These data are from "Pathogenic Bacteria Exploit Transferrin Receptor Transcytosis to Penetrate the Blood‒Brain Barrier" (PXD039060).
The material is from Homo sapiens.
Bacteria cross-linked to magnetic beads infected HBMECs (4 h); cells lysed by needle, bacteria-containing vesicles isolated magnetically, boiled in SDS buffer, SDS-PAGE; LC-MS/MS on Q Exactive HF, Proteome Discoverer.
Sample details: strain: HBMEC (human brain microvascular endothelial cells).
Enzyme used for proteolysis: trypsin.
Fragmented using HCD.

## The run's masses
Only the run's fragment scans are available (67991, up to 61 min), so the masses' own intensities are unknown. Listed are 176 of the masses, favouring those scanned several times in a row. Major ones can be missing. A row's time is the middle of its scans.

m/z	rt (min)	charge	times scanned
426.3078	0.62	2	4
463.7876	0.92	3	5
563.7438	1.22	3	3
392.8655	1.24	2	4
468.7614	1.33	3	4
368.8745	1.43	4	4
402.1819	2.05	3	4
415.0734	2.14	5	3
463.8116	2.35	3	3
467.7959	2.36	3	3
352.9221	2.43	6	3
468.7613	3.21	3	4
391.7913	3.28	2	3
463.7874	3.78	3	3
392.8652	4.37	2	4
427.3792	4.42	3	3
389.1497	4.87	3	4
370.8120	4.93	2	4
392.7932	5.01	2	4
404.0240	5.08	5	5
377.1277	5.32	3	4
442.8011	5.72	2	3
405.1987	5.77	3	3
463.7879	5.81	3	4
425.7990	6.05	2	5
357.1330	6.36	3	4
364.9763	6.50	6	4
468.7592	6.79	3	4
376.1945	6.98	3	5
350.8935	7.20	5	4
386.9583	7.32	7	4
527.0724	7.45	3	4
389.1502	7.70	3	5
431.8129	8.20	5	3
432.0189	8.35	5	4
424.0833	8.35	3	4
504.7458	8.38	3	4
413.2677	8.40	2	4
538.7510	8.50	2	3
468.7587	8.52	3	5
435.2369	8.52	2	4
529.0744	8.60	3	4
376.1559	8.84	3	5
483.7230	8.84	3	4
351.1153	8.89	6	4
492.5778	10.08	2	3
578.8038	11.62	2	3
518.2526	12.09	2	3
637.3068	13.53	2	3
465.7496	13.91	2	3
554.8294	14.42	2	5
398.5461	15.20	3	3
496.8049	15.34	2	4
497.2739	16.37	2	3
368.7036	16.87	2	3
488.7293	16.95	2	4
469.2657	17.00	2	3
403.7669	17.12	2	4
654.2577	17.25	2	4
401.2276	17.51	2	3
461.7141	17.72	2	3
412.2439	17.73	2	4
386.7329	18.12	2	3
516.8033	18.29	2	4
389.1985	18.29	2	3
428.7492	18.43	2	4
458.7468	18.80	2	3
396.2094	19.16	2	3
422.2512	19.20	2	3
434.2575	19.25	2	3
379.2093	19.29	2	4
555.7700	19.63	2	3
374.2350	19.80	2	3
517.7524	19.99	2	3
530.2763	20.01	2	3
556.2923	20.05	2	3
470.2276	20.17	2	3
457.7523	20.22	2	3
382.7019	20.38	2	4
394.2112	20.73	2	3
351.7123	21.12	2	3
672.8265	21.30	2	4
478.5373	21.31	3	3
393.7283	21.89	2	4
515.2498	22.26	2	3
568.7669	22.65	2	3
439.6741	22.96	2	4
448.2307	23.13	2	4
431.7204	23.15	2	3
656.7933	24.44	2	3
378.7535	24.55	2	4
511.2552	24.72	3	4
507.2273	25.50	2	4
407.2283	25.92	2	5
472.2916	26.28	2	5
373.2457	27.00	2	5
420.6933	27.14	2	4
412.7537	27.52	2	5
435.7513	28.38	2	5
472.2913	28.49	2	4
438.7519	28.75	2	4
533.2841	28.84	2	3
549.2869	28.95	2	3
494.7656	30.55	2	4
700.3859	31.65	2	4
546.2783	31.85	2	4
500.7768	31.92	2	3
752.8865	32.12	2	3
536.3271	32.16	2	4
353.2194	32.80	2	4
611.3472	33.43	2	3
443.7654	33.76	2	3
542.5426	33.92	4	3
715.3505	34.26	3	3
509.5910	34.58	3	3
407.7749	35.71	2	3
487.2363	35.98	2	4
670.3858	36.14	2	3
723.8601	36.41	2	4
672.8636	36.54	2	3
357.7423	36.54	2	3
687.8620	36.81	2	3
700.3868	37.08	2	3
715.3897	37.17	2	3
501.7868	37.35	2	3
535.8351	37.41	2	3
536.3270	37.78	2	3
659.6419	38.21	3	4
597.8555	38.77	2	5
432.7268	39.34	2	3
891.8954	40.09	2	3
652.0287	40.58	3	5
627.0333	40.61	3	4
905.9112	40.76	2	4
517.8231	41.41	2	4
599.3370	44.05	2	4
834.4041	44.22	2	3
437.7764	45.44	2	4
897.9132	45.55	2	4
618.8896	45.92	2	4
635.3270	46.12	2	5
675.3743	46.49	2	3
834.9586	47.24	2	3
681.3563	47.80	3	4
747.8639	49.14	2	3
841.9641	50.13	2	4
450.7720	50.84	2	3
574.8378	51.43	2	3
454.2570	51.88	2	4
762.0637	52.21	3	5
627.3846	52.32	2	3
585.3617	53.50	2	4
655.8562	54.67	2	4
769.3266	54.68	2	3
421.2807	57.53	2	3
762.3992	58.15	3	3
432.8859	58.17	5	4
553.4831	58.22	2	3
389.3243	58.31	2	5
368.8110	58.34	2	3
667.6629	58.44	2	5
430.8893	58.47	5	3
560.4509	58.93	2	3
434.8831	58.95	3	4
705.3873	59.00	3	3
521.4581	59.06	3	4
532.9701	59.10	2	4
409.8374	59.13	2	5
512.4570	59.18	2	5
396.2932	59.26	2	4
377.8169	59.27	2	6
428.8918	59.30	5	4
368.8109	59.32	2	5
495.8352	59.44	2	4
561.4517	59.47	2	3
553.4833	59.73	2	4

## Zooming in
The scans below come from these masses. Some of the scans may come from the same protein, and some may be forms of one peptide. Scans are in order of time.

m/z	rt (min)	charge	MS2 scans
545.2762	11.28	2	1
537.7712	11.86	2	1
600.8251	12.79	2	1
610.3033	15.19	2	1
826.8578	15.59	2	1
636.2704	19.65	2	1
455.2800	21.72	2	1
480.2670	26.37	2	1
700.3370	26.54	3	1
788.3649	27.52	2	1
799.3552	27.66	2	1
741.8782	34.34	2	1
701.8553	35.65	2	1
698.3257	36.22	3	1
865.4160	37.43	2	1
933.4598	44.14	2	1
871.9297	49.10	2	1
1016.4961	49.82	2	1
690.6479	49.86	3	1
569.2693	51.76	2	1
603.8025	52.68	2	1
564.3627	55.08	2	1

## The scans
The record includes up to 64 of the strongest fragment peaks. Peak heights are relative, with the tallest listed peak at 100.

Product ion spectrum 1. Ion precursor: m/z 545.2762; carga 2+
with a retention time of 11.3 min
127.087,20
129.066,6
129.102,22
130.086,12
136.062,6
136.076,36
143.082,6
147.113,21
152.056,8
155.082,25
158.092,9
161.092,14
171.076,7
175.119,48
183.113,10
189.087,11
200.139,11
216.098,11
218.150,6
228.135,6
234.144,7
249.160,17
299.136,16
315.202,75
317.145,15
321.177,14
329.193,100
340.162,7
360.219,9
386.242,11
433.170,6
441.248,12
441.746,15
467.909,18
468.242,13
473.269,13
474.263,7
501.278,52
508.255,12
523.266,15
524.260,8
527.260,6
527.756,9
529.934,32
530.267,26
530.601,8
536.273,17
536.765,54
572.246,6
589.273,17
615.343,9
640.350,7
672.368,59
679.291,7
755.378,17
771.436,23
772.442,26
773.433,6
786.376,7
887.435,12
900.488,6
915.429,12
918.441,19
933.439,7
Interpretation: GPYDRPGTAR
Conf.: 65%
Source protein: Heterogeneous nuclear ribonucleoprotein F (HNRNPF, P52597), if the peptide is right
Labelled peaks: 329.19 y6++ | 536.77 precursor-NH3++ | 501.28 y5 | 175.12 y1 | 136.08 imm. Y | 155.08 b2 | 127.09 a2 | 918.44 y8-NH3 | 536.27 precursor-H2O++ | 589.27 b5 | 755.38 y7-NH3 | 468.24 y8++ | 508.26 y9-NH3++ | 887.44 a9 | 915.43 b9 | 158.09 y1-NH3 | 640.35 y6-NH3 | 433.17 b4 | 572.25 b5-NH3

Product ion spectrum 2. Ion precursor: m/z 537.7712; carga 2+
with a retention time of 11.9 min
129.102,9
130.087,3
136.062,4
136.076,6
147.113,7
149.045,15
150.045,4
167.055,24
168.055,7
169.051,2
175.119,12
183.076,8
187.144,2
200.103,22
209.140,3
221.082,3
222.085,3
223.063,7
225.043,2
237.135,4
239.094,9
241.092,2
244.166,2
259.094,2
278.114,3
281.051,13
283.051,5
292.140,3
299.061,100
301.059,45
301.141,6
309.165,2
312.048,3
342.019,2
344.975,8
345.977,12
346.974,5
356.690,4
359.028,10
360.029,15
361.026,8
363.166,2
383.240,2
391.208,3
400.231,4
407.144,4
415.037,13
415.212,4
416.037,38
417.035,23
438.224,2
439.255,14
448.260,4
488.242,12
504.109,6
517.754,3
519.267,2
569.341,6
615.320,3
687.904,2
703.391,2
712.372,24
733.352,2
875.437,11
Interpretation: AQYPSQPQR
Conf.: 99%
Source protein: Nuclear receptor subfamily 2 group F member 6 (NR2F6, P10588)
Labelled peaks: 712.37 y6 | 200.10 b2 | 175.12 y1 | 875.44 y7 | 183.08 b2-NH3 | 136.08 imm. Y | 356.69 y6++ | 400.23 y3 | 615.32 y5 | 363.17 b3 | 438.22 y7++

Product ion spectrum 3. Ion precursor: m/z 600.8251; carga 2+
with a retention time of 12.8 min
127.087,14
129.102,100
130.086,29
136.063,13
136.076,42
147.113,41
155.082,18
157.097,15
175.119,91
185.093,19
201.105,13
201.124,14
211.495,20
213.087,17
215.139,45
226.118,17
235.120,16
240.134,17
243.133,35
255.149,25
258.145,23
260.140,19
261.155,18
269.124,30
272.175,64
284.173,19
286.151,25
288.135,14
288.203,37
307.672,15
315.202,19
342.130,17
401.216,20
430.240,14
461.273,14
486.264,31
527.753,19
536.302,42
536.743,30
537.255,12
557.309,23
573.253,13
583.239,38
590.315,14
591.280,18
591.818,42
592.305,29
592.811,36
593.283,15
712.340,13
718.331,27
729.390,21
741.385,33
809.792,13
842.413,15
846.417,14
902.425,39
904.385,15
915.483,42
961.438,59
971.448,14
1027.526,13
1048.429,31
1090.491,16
Interpretation: ERPETSAALAR
Conf.: 90%
Source protein: Coiled-coil domain-containing protein R3HCC1L (R3HCC1L, Q7Z5L2)
Labelled peaks: 175.12 y1 | 591.82 precursor-H2O++ | 915.48 y9 | 536.30 y10++ | 592.81 precursor-NH3++ M+1 | 269.12 b2-NH3 | 592.31 precursor-NH3++ | 286.15 b2 | 401.22 y8-NH3++ | 842.41 b8

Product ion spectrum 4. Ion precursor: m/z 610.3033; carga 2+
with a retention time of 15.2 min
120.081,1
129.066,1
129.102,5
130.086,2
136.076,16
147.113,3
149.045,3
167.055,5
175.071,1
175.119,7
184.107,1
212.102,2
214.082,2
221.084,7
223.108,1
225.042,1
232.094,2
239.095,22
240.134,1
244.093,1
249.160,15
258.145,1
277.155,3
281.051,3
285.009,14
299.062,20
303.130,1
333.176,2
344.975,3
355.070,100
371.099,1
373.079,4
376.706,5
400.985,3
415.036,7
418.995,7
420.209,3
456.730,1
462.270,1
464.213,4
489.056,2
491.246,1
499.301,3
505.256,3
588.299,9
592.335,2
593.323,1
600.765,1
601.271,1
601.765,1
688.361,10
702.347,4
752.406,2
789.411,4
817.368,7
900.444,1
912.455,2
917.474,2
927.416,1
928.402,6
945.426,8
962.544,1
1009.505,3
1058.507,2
Interpretation: SSGAQTPESLSR
Conf.: 90%
Source protein: Forkhead box protein K2 (FOXK2, Q01167)
Labelled peaks: 688.36 y6 | 175.12 y1 | 789.41 y7 | 917.47 y8 | 214.08 b3-H2O | 232.09 b3 | 462.27 y4 | 303.13 b4 | 900.44 y8-NH3 | 175.07 b2

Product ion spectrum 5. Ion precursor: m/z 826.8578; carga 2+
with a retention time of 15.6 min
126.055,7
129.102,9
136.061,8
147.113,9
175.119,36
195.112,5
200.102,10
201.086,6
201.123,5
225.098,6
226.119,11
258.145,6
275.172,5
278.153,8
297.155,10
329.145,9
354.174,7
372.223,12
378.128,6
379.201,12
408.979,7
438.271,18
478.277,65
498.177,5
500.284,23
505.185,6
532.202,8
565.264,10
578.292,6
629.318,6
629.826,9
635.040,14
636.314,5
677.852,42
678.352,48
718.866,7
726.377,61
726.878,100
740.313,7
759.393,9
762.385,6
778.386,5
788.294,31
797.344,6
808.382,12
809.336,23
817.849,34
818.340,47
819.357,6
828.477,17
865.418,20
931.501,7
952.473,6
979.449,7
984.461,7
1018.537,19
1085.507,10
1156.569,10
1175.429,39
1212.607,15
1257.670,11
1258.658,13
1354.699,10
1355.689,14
Interpretation: HSGPNSADSANDGFVR and a sodium ion in place of a proton (+21.982 Da), position not fixed by the fragments
Conf.: 40%
Source protein: Heterogeneous nuclear ribonucleoprotein F (HNRNPF, P52597), if the peptide is right
Labelled peaks: 478.28 y4 | 818.34 precursor-NH3++ | 1175.43 b12 | 175.12 y1 | 817.85 precursor-H2O++ | 788.29 b8 | 865.42 y8 | 225.10 b2 | 778.39 y7

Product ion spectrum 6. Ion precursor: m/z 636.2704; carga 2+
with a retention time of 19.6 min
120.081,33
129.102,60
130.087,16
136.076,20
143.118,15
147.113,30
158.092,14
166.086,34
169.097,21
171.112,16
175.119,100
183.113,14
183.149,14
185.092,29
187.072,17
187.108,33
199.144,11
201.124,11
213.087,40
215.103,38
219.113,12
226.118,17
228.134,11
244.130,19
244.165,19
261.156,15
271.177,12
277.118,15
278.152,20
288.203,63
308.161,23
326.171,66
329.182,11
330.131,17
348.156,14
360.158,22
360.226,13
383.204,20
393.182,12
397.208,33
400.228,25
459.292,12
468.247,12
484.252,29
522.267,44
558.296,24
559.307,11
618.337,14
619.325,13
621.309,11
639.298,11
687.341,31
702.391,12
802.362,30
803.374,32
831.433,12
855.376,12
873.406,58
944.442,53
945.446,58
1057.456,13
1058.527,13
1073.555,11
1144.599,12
Interpretation: VDDSSEDKTEF
Conf.: 80%
Source protein: Alanine--tRNA ligase, cytoplasmic (AARS1, P49588), if the peptide is right
Labelled peaks: 215.10 b2 | 166.09 y1 | 120.08 imm. F | 187.11 a2 | 330.13 b3 | 277.12 y2-H2O | 855.38 y7 | 639.30 y5

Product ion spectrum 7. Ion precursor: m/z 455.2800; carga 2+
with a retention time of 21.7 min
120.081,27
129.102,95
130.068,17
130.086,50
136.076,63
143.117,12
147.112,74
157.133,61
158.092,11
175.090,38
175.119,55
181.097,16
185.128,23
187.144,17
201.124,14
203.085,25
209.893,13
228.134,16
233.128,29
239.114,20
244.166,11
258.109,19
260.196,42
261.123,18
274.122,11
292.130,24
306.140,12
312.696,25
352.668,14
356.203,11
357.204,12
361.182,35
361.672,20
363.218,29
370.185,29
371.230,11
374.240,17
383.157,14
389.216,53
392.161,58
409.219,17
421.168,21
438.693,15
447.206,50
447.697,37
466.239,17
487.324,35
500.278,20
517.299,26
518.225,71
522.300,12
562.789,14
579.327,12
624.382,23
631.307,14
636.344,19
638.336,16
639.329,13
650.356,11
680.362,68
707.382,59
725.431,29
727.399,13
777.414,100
Interpretation: ALTHLNLK
Conf.: 99%
Source protein: Protein scribble homolog (SCRIB, Q14160)
Labelled peaks: 129.10 y1-H2O | 147.11 y1 | 157.13 a2 | 130.09 y1-NH3 | 260.20 y2 | 487.32 y4 | 363.22 y6++ | 725.43 y6 | 312.70 y5++ | 624.38 y5 | 185.13 b2 | 374.24 y3 | 466.24 internal-THLN | 650.36 b6 | 244.17 y4++

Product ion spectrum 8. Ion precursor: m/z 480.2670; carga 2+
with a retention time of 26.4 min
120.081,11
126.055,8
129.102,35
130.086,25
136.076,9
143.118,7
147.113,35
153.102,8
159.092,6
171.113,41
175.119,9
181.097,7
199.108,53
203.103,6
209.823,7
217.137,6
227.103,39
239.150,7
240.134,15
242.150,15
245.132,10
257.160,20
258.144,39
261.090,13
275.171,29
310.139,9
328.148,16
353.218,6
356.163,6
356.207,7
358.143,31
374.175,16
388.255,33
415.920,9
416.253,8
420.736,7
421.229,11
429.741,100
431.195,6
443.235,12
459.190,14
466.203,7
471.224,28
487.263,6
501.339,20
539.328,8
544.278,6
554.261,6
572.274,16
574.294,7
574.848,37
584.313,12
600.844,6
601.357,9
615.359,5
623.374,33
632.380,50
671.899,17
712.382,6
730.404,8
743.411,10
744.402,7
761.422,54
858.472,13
Interpretation: TPEMIIQK
Conf.: 90%
Labelled peaks: 429.74 y7++ | 761.42 y6 | 199.11 b2 | 632.38 y5 | 171.11 a2 | 227.10 internal-PE | 258.14 y2-NH3 | 147.11 y1 | 129.10 y1-H2O | 388.26 y3 | 358.14 internal-PEM | 275.17 y2 | 471.22 internal-PEMI | 130.09 y1-NH3 | 257.16 y2-H2O | 501.34 y4 | 572.27 b5 | 328.15 b3 | 374.18 internal-EMI | 242.15 internal-IQ | 459.19 b4 | 858.47 y7 | 261.09 internal-EM | 584.31 internal-PEMII | 421.23 y7-NH3++ | 245.13 internal-MI | 743.41 y6-H2O | 310.14 b3-H2O | 181.10 b2-H2O | 744.40 y6-NH3 | 420.74 y7-H2O++ | 554.26 b5-H2O | 544.28 a5 | 356.16 internal-EMI-H2O | 431.20 a4 | 217.14 internal-MI-CO

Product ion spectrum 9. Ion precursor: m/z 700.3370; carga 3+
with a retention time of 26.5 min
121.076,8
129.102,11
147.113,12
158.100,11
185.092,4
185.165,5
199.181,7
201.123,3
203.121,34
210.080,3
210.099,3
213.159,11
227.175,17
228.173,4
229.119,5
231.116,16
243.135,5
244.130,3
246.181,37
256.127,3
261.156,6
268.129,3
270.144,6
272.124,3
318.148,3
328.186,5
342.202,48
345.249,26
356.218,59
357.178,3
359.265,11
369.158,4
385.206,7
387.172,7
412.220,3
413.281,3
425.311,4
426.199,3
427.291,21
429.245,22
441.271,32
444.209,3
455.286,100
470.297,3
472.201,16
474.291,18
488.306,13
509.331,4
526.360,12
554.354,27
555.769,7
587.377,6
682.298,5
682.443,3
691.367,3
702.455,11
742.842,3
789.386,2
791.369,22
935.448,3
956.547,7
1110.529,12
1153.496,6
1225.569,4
Interpretation: MVSSLPSTADPSHQTMPANK
Conf.: 99%
Source protein: SPATS2-like protein (SPATS2L, Q9NUQ6)
Labelled peaks: 203.12 a2 | 429.25 y4 | 791.37 y15++ | 472.20 internal-PSTAD | 231.12 b2 | 147.11 y1 | 1110.53 y10 | 129.10 y1-H2O | 385.21 internal-SSLP | 555.77 y10++ | 387.17 b4-H2O | 261.16 y2 | 682.30 internal-PSHQTM | 1225.57 y11 | 357.18 internal-PSTA | 742.84 y14++ | 318.15 b3 | 244.13 y2-NH3 | 412.22 y4-NH3 | 789.39 y7

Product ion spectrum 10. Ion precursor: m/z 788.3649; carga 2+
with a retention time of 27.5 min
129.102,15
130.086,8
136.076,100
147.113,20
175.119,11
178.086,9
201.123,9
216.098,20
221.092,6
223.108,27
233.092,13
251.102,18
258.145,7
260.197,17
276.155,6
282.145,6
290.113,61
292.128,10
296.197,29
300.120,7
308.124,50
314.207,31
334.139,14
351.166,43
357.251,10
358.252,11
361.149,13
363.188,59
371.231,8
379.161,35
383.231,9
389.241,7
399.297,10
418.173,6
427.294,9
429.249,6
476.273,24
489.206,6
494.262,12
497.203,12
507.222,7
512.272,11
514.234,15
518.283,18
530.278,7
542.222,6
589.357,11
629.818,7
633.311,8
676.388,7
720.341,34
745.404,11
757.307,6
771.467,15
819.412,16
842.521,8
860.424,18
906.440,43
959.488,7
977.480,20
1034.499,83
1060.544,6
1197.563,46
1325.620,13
Interpretation: YSGAYGASVSDEELK
Conf.: 99%
Source protein: MICOS complex subunit MIC19 (CHCHD3, Q9NX63)
Labelled peaks: 136.08 imm. Y | 1034.50 y10 | 290.11 b3-H2O | 308.12 b3 | 1197.56 y11 | 906.44 y8 | 351.17 a4 | 379.16 b4 | 720.34 y6 | 223.11 a2 | 147.11 y1 | 216.10 internal-SGA | 977.48 y9 | 251.10 b2 | 518.28 y4 | 260.20 y2 | 819.41 y7 | 129.10 y1-H2O | 233.09 b2-H2O | 1325.62 y13 | 361.15 b4-H2O | 292.13 internal-GAY | 371.23 y3-H2O | 633.31 y5 | 130.09 y1-NH3 | 389.24 y3 | 258.15 internal-ASV | 221.09 internal-YG | 542.22 b5

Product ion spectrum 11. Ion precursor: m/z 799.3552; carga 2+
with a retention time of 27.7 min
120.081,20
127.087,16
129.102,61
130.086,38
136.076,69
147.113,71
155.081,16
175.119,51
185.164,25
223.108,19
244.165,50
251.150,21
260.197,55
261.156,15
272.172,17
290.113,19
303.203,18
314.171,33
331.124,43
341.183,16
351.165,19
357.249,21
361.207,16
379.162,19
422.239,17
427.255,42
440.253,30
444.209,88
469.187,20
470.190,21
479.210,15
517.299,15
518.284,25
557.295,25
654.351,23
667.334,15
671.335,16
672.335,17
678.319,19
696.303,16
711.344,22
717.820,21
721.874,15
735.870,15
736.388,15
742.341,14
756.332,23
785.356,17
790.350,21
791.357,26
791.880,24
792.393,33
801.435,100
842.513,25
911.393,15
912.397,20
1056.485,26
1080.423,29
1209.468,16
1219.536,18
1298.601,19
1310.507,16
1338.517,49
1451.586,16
Relative to scan 10, this peptide measures about 21.98 Da heavier. Shared peaks include that scan's b4, y1, y2 and y4. Shifted by that mass: scan 10's y10 to 1056.49, y11 to 1219.54.
Interpretation: YSGAYGASVSDEELK with a sodium ion in place of a proton (+21.982 Da) (unlocalised)
Conf.: 90%
Source protein: MICOS complex subunit MIC19 (CHCHD3, Q9NX63)
Labelled peaks: 147.11 y1 | 136.08 imm. Y | 129.10 y1-H2O | 260.20 y2 | 1338.52 b13 | 130.09 y1-NH3 | 1080.42 b11 | 1056.49 y10 | 518.28 y4 | 790.35 precursor-H2O++ | 717.82 y14++ | 290.11 b3-H2O | 379.16 b4 | 223.11 a2 | 351.17 a4 | 1219.54 y11 | 1310.51 a13 | 1451.59 b14 | 1209.47 b12 | 911.39 y8-NH3

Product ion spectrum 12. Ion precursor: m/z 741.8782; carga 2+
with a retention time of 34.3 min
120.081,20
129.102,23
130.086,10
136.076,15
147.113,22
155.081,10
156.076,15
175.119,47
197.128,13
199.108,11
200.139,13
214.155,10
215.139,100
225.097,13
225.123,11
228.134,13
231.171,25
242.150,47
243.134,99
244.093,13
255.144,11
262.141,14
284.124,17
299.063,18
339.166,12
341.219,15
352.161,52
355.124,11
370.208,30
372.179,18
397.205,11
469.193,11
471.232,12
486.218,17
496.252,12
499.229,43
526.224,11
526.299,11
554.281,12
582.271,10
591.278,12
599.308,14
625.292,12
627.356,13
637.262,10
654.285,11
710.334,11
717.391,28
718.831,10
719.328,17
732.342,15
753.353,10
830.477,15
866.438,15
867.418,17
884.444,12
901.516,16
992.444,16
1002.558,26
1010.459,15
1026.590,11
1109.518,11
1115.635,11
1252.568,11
Interpretation: LEENLQETHSAVL
Conf.: 99%
Source protein: Solute carrier family 35 member F2 (SLC35F2, Q8IXU6)
Labelled peaks: 215.14 a2 | 243.13 b2 | 231.17 y2 | 372.18 b3 | 867.42 y8-NH3 | 486.22 b4 | 866.44 y8-H2O | 599.31 b5 | 627.36 y6 | 591.28 b10++ | 884.44 y8 | 225.12 b2-H2O | 710.33 b6-NH3 | 526.30 y5 | 469.19 b4-NH3 | 1252.57 b11 | 582.27 b5-NH3

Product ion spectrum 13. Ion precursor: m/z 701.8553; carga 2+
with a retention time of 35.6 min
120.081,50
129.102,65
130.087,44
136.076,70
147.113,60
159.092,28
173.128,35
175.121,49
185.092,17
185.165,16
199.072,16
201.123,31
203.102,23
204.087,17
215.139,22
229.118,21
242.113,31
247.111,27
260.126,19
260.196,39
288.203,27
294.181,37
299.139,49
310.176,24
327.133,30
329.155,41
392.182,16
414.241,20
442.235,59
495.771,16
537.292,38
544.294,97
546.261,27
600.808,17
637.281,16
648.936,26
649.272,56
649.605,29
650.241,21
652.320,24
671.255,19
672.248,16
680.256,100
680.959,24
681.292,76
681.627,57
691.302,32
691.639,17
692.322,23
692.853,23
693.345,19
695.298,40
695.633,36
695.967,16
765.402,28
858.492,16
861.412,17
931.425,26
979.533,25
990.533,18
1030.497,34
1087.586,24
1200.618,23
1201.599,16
Interpretation: TTGIVETHFTFK, carrying a sodium ion in place of a proton (+21.982 Da) at an undetermined site
Conf.: 90%
Source protein: Guanine nucleotide-binding protein G(i) subunit alpha-3 (GNAI3, P08754) (or a close relative)
Labelled peaks: 129.10 y1-H2O | 147.11 y1 | 120.08 imm. F | 130.09 y1-NH3 | 294.18 y2 | 1030.50 y8 | 242.11 b3-H2O | 546.26 b10-H2O++ | 931.43 y7 | 203.10 b2 | 1200.62 y10 | 692.85 precursor-H2O++ | 693.35 precursor-NH3++ | 260.13 b3 | 600.81 y10++ | 185.09 b2-H2O | 861.41 b8

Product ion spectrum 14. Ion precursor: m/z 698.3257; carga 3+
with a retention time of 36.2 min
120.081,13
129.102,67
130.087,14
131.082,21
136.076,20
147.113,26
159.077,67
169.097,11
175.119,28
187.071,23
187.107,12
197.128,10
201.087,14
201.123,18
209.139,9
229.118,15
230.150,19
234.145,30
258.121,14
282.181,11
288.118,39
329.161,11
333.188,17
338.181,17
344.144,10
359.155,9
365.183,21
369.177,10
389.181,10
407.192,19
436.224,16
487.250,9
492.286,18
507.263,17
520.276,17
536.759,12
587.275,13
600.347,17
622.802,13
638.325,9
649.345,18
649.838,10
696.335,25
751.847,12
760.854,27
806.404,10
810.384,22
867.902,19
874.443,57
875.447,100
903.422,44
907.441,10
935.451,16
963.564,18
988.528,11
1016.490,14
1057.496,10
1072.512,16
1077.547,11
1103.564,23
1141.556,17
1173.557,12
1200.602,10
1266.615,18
Interpretation: TGEADVEFATHEEAVAAMSK
Conf.: 99%
Source protein: Heterogeneous nuclear ribonucleoprotein F (HNRNPF, P52597)
Labelled peaks: 159.08 b2 | 129.10 y1-H2O | 903.42 y17++ | 288.12 b3 | 234.15 y2 | 760.85 y14++ | 147.11 y1 | 696.34 y13++ | 187.07 internal-GE | 810.38 y15++ | 131.08 a2 | 365.18 y3 | 867.90 y16++ | 201.12 internal-VE-CO | 507.26 y5 | 935.45 y9 | 1072.51 y10 | 436.22 y4 | 229.12 internal-VE | 130.09 y1-NH3 | 201.09 internal-EA | 120.08 imm. F | 587.28 y11++ | 622.80 y12++ | 536.76 y10++ | 751.85 y14-H2O++ | 1173.56 y11 | 806.40 y8 | 344.14 internal-DVE | 359.16 b4

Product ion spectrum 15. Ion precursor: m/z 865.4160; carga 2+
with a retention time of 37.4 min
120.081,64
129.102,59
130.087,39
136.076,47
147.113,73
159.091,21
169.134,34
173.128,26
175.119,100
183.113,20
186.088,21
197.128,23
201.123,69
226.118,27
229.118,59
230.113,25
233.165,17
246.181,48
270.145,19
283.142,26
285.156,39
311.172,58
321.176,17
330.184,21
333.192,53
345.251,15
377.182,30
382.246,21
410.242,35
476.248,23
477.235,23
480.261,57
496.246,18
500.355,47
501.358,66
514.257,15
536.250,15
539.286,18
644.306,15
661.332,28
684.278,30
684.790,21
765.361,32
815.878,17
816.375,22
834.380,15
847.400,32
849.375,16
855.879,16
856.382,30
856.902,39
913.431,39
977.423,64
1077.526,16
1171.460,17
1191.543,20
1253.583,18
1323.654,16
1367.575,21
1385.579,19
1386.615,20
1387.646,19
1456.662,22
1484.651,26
Interpretation: VTFEADENENITVVK, carrying a sodium ion in place of a proton (+21.982 Da) at an undetermined site
Conf.: 90%
Source protein: MICOS complex subunit MIC19 (CHCHD3, Q9NX63)
Labelled peaks: 147.11 y1 | 201.12 b2 | 120.08 imm. F | 129.10 y1-H2O | 246.18 y2 | 130.09 y1-NH3 | 856.90 precursor-NH3++ | 765.36 y13++ | 1484.65 b13 | 173.13 a2 | 477.24 b4 | 1456.66 a13 | 816.38 y14++ M+1 | 1367.58 b12-H2O | 330.18 b3-H2O | 183.11 b2-H2O | 1385.58 b12 | 1253.58 y11 | 815.88 y14++ | 1171.46 b10 | 345.25 y3

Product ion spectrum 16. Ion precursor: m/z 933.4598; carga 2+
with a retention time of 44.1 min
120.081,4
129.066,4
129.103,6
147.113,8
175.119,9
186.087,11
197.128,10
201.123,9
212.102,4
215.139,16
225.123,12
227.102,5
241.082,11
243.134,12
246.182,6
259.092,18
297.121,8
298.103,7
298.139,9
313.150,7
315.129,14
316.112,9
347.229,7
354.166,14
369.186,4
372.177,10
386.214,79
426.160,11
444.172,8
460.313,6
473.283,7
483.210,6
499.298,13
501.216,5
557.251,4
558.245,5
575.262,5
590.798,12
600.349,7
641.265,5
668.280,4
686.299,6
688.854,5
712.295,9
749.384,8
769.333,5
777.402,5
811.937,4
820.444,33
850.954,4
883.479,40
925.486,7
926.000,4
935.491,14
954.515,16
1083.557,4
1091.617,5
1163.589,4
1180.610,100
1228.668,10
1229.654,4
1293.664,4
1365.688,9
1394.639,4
Interpretation: EIEEGQPEAPWTLPGGR
Conf.: 99%
Source protein: Protein scribble homolog (SCRIB, Q14160)
Labelled peaks: 1180.61 y11 | 386.21 y4 | 883.48 y8 | 259.09 internal-EE | 954.52 y9 | 215.14 a2 | 315.13 internal-EGQ | 354.17 b3-H2O | 499.30 y5 | 243.13 b2 | 225.12 b2-H2O | 186.09 internal-GQ | 241.08 internal-EE-H2O | 372.18 b3 | 175.12 y1 | 1365.69 y13 | 298.14 internal-PEA | 316.11 internal-EEG | 444.17 internal-EEGQ | 297.12 internal-EGQ-H2O | 600.35 y6 | 298.10 internal-EEG-H2O | 483.21 b4-H2O | 686.30 b6 | 558.25 b5 | 227.10 internal-PE | 501.22 b4 | 1083.56 y10 | 369.19 y4-NH3 | 212.10 internal-PGG | 1163.59 y11-NH3

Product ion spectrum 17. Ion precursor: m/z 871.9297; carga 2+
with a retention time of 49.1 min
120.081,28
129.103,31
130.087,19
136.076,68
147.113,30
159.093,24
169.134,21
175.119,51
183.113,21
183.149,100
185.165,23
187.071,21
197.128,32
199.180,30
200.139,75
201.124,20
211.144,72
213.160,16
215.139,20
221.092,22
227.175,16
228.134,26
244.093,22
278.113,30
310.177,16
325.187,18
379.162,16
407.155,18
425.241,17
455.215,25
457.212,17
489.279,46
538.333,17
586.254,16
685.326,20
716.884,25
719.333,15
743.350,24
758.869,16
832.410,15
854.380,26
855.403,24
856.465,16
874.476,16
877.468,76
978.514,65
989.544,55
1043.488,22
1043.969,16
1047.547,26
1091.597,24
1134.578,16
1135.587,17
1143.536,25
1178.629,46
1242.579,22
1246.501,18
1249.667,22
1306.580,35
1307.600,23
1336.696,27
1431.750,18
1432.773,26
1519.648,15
Interpretation: YGGESASITPLEDLYK
Conf.: 99%
Source protein: Rab GDP dissociation inhibitor beta (GDI2, P50395)
Labelled peaks: 877.47 y7 | 136.08 imm. Y | 978.51 y8 | 1178.63 y10 | 129.10 y1-H2O | 278.11 b3 | 147.11 y1 | 1336.70 y12 | 455.22 internal-PLED | 1091.60 y9 | 1249.67 y11 | 221.09 b2 | 244.09 internal-GGE | 130.09 y1-NH3 | 407.16 b4 | 310.18 y2 | 379.16 a4

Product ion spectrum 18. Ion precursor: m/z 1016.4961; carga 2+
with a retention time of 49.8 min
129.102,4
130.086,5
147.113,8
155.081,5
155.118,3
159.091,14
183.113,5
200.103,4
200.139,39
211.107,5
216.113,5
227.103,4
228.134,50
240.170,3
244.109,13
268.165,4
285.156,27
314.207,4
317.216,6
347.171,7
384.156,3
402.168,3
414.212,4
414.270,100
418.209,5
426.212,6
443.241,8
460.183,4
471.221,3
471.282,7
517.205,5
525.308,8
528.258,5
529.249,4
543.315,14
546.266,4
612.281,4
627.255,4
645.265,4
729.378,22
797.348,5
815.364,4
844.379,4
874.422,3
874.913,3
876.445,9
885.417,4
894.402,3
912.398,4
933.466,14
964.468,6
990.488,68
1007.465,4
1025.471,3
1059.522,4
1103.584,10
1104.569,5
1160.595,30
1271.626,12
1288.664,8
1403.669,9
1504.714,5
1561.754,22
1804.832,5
Interpretation: NIGWGTDQGIGGFGEEPGIK
Conf.: 99%
Source protein: Immediate early response 3-interacting protein 1 (IER3IP1, Q9Y5U9)
Labelled peaks: 414.27 y4 | 990.49 y10 | 228.13 b2 | 200.14 a2 | 1160.60 y12 | 285.16 b3 | 729.38 y7 | 1561.75 y16 | 933.47 y9 | 543.32 y5 | 159.09 imm. W | 244.11 internal-GW | 1271.63 y13-NH3 | 1103.58 y11 | 876.45 y8 | 1403.67 y14 | 525.31 y5-H2O | 147.11 y1 | 1288.66 y13 | 317.22 y3 | 1504.71 y15 | 528.26 b5 | 1804.83 y18 | 130.09 y1-NH3 | 155.08 internal-PG | 211.11 b2-NH3 | 216.11 internal-GW-CO | 129.10 y1-H2O | 612.28 b6-NH3 | 268.17 internal-PGI | 414.21 internal-IGWG | 460.18 internal-WGTD | 227.10 internal-EP | 912.40 b9-NH3 | 894.40 y18-NH3++ | 1025.47 b10-NH3 | 874.42 y17++

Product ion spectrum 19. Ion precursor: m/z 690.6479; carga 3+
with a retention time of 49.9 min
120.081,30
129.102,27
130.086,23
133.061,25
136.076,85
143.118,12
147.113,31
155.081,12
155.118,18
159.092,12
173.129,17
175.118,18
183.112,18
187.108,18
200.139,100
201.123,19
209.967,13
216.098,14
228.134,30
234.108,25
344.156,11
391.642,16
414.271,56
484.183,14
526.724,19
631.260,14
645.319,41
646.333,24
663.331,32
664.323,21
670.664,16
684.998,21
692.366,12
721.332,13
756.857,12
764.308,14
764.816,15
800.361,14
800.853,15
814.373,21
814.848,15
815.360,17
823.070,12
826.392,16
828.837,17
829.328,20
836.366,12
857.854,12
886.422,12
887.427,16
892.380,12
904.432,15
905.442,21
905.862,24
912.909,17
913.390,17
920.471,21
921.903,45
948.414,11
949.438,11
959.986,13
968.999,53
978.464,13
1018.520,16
Interpretation: NIGWGTDQGIGGFGEEPGIK plus a potassium ion in place of a proton (+37.956 Da), site not determined
Conf.: 30%
Source protein: Immediate early response 3-interacting protein 1 (IER3IP1, Q9Y5U9), if the peptide is right
Labelled peaks: 200.14 a2 | 414.27 y4 | 921.90 y18++ | 147.11 y1 | 120.08 imm. F | 228.13 b2 | 129.10 y1-H2O | 130.09 y1-NH3 | 912.91 y18-H2O++ | 913.39 y18-NH3++ | 800.36 y16++ | 978.46 y19++ | 721.33 y14++ | 159.09 imm. W

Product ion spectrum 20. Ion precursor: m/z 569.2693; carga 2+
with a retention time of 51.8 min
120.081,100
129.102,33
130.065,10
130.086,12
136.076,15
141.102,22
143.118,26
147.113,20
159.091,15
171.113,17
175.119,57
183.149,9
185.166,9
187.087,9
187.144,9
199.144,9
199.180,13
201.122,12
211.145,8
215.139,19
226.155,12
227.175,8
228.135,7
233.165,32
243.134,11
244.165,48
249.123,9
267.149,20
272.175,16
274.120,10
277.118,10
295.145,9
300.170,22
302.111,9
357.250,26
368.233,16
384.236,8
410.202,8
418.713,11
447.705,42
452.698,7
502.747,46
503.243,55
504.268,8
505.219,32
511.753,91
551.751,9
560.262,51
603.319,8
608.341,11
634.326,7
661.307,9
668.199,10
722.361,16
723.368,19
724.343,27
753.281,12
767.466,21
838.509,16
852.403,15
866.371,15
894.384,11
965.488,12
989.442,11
Interpretation: DWNVDLIPK, carrying a calcium ion in place of two protons (+37.947 Da) at an undetermined site
Conf.: 90%
Source protein: Rab GDP dissociation inhibitor beta (GDI2, P50395) (or a close relative)
Labelled peaks: 511.75 y8++ | 503.24 y8-NH3++ | 560.26 precursor-H2O++ | 244.17 y2 | 502.75 y8-H2O++ | 129.10 y1-H2O | 357.25 y3 | 147.11 y1 | 159.09 imm. W | 226.16 y2-H2O | 130.09 y1-NH3 | 418.71 y7++ | 274.12 a2 | 668.20 b5 | 302.11 b2 | 410.20 y7-NH3++

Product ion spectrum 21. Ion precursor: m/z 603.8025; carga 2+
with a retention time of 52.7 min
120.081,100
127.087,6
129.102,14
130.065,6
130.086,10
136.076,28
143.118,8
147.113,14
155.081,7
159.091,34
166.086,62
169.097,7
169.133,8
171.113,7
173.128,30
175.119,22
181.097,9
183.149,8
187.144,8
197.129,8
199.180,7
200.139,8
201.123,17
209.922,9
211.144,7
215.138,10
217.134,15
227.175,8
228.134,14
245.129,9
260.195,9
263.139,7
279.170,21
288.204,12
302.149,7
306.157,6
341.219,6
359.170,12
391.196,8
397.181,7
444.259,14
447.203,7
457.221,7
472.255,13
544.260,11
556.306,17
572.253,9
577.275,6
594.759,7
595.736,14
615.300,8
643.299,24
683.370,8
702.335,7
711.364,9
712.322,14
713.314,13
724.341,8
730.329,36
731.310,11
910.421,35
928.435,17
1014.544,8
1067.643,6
Interpretation: WFTHASPTLF
Conf.: 99%
Source protein: Ribonucleoside-diphosphate reductase large subunit (RRM1, P23921)
Labelled peaks: 120.08 imm. F | 166.09 y1 | 730.33 b6 | 910.42 b8-H2O | 159.09 imm. W | 643.30 b5 | 279.17 y2 | 928.44 b8 | 712.32 b6-H2O | 615.30 a5 | 457.22 internal-FTHA | 397.18 internal-THAS | 702.34 a6 | 306.16 a2

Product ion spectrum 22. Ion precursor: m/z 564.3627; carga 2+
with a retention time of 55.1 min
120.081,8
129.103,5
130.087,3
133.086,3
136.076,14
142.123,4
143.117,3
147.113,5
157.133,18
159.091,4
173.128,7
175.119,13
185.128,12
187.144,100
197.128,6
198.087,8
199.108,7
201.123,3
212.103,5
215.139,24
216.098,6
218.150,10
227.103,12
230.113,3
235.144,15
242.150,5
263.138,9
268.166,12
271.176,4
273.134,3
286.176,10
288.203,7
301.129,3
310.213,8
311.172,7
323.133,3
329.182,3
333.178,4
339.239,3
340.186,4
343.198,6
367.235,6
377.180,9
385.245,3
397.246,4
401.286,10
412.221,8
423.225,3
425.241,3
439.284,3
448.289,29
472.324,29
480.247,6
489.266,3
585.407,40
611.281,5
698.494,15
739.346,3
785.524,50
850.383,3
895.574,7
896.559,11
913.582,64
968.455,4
Interpretation: TIQSIIAIIR
Conf.: 99%
Source protein: Guanine nucleotide-binding protein G(i) subunit alpha-3 (GNAI3, P08754) (or a close relative)
Labelled peaks: 187.14 a2 | 913.58 y8 | 785.52 y7 | 585.41 y5 | 472.32 y4 | 448.29 y8-H2O++ | 215.14 b2 | 157.13 internal-IA-CO | 698.49 y6 | 175.12 y1 | 185.13 internal-IA | 896.56 y8-NH3 | 401.29 y3 | 198.09 internal-QS-H2O | 412.22 b4-H2O | 288.20 y2 | 173.13 internal-SI-CO | 895.57 y8-H2O | 311.17 internal-IQS-H2O | 216.10 internal-QS | 197.13 b2-H2O | 343.20 b3 | 242.15 internal-IQ | 271.18 y2-NH3 | 385.25 internal-SIIA | 329.18 internal-IQS | 201.12 internal-SI

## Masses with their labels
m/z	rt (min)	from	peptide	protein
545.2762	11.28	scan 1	GPYDRPGTAR (uncertain)	HNRNPF, if the peptide is right
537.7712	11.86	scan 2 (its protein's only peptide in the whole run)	AQYPSQPQR	NR2F6 (rests on one peptide)
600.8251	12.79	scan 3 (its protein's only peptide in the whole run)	ERPETSAALAR	R3HCC1L (rests on one peptide)
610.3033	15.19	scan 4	SSGAQTPESLSR	FOXK2
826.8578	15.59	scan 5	HSGPNSADSANDGFVR plus a sodium ion in place of a proton (+21.982 Da), site not determined (only a guess)	HNRNPF, if the peptide is right
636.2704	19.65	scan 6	VDDSSEDKTEF (uncertain)	AARS1, if the peptide is right
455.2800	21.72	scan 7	ALTHLNLK	SCRIB
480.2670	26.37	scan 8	TPEMIIQK	-
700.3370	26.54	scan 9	MVSSLPSTADPSHQTMPANK	SPATS2L
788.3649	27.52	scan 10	YSGAYGASVSDEELK	CHCHD3
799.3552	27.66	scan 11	YSGAYGASVSDEELK with a sodium ion in place of a proton (+21.982 Da) (unlocalised)	CHCHD3
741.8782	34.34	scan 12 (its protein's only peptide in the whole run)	LEENLQETHSAVL	SLC35F2 (rests on one peptide)
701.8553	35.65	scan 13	TTGIVETHFTFK + a sodium ion in place of a proton (+21.982 Da) (site open)	GNAI3 (or a close relative)
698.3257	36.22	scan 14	TGEADVEFATHEEAVAAMSK	HNRNPF
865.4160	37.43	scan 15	VTFEADENENITVVK, carrying a sodium ion in place of a proton (+21.982 Da) at an undetermined site	CHCHD3
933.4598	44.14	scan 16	EIEEGQPEAPWTLPGGR	SCRIB
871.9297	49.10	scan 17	YGGESASITPLEDLYK	GDI2
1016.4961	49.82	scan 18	NIGWGTDQGIGGFGEEPGIK	IER3IP1
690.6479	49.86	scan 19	NIGWGTDQGIGGFGEEPGIK, carrying a potassium ion in place of a proton (+37.956 Da) at an undetermined site (only a guess)	IER3IP1, if the peptide is right
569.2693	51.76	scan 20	DWNVDLIPK plus a calcium ion in place of two protons (+37.947 Da), site not determined	GDI2 (or a close relative)
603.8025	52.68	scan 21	WFTHASPTLF	RRM1
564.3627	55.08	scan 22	TIQSIIAIIR	GNAI3 (or a close relative)

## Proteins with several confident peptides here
- Scans 7 and 16: 2 peptides of Protein scribble homolog (SCRIB, Q14160). These scans cover residues 376-383 and 583-599 of its 1655 residues.
- Scans 10, 11 and 15: 2 peptides of MICOS complex subunit MIC19 (CHCHD3, Q9NX63). These scans cover residues 10-24 and 49-63 of its 227 residues.
- Scans 13 and 22: 2 peptides of Guanine nucleotide-binding protein G(i) subunit alpha-3 (GNAI3, P08754). These scans cover residues 77-86 and 181-192 of its 354 residues. Each could also come from a close relative.
- Scans 17 and 20: 2 peptides of Rab GDP dissociation inhibitor beta (GDI2, P50395). These scans cover residues 39-54 and 71-79 of its 445 residues. 1 of the peptides could also come from a close relative.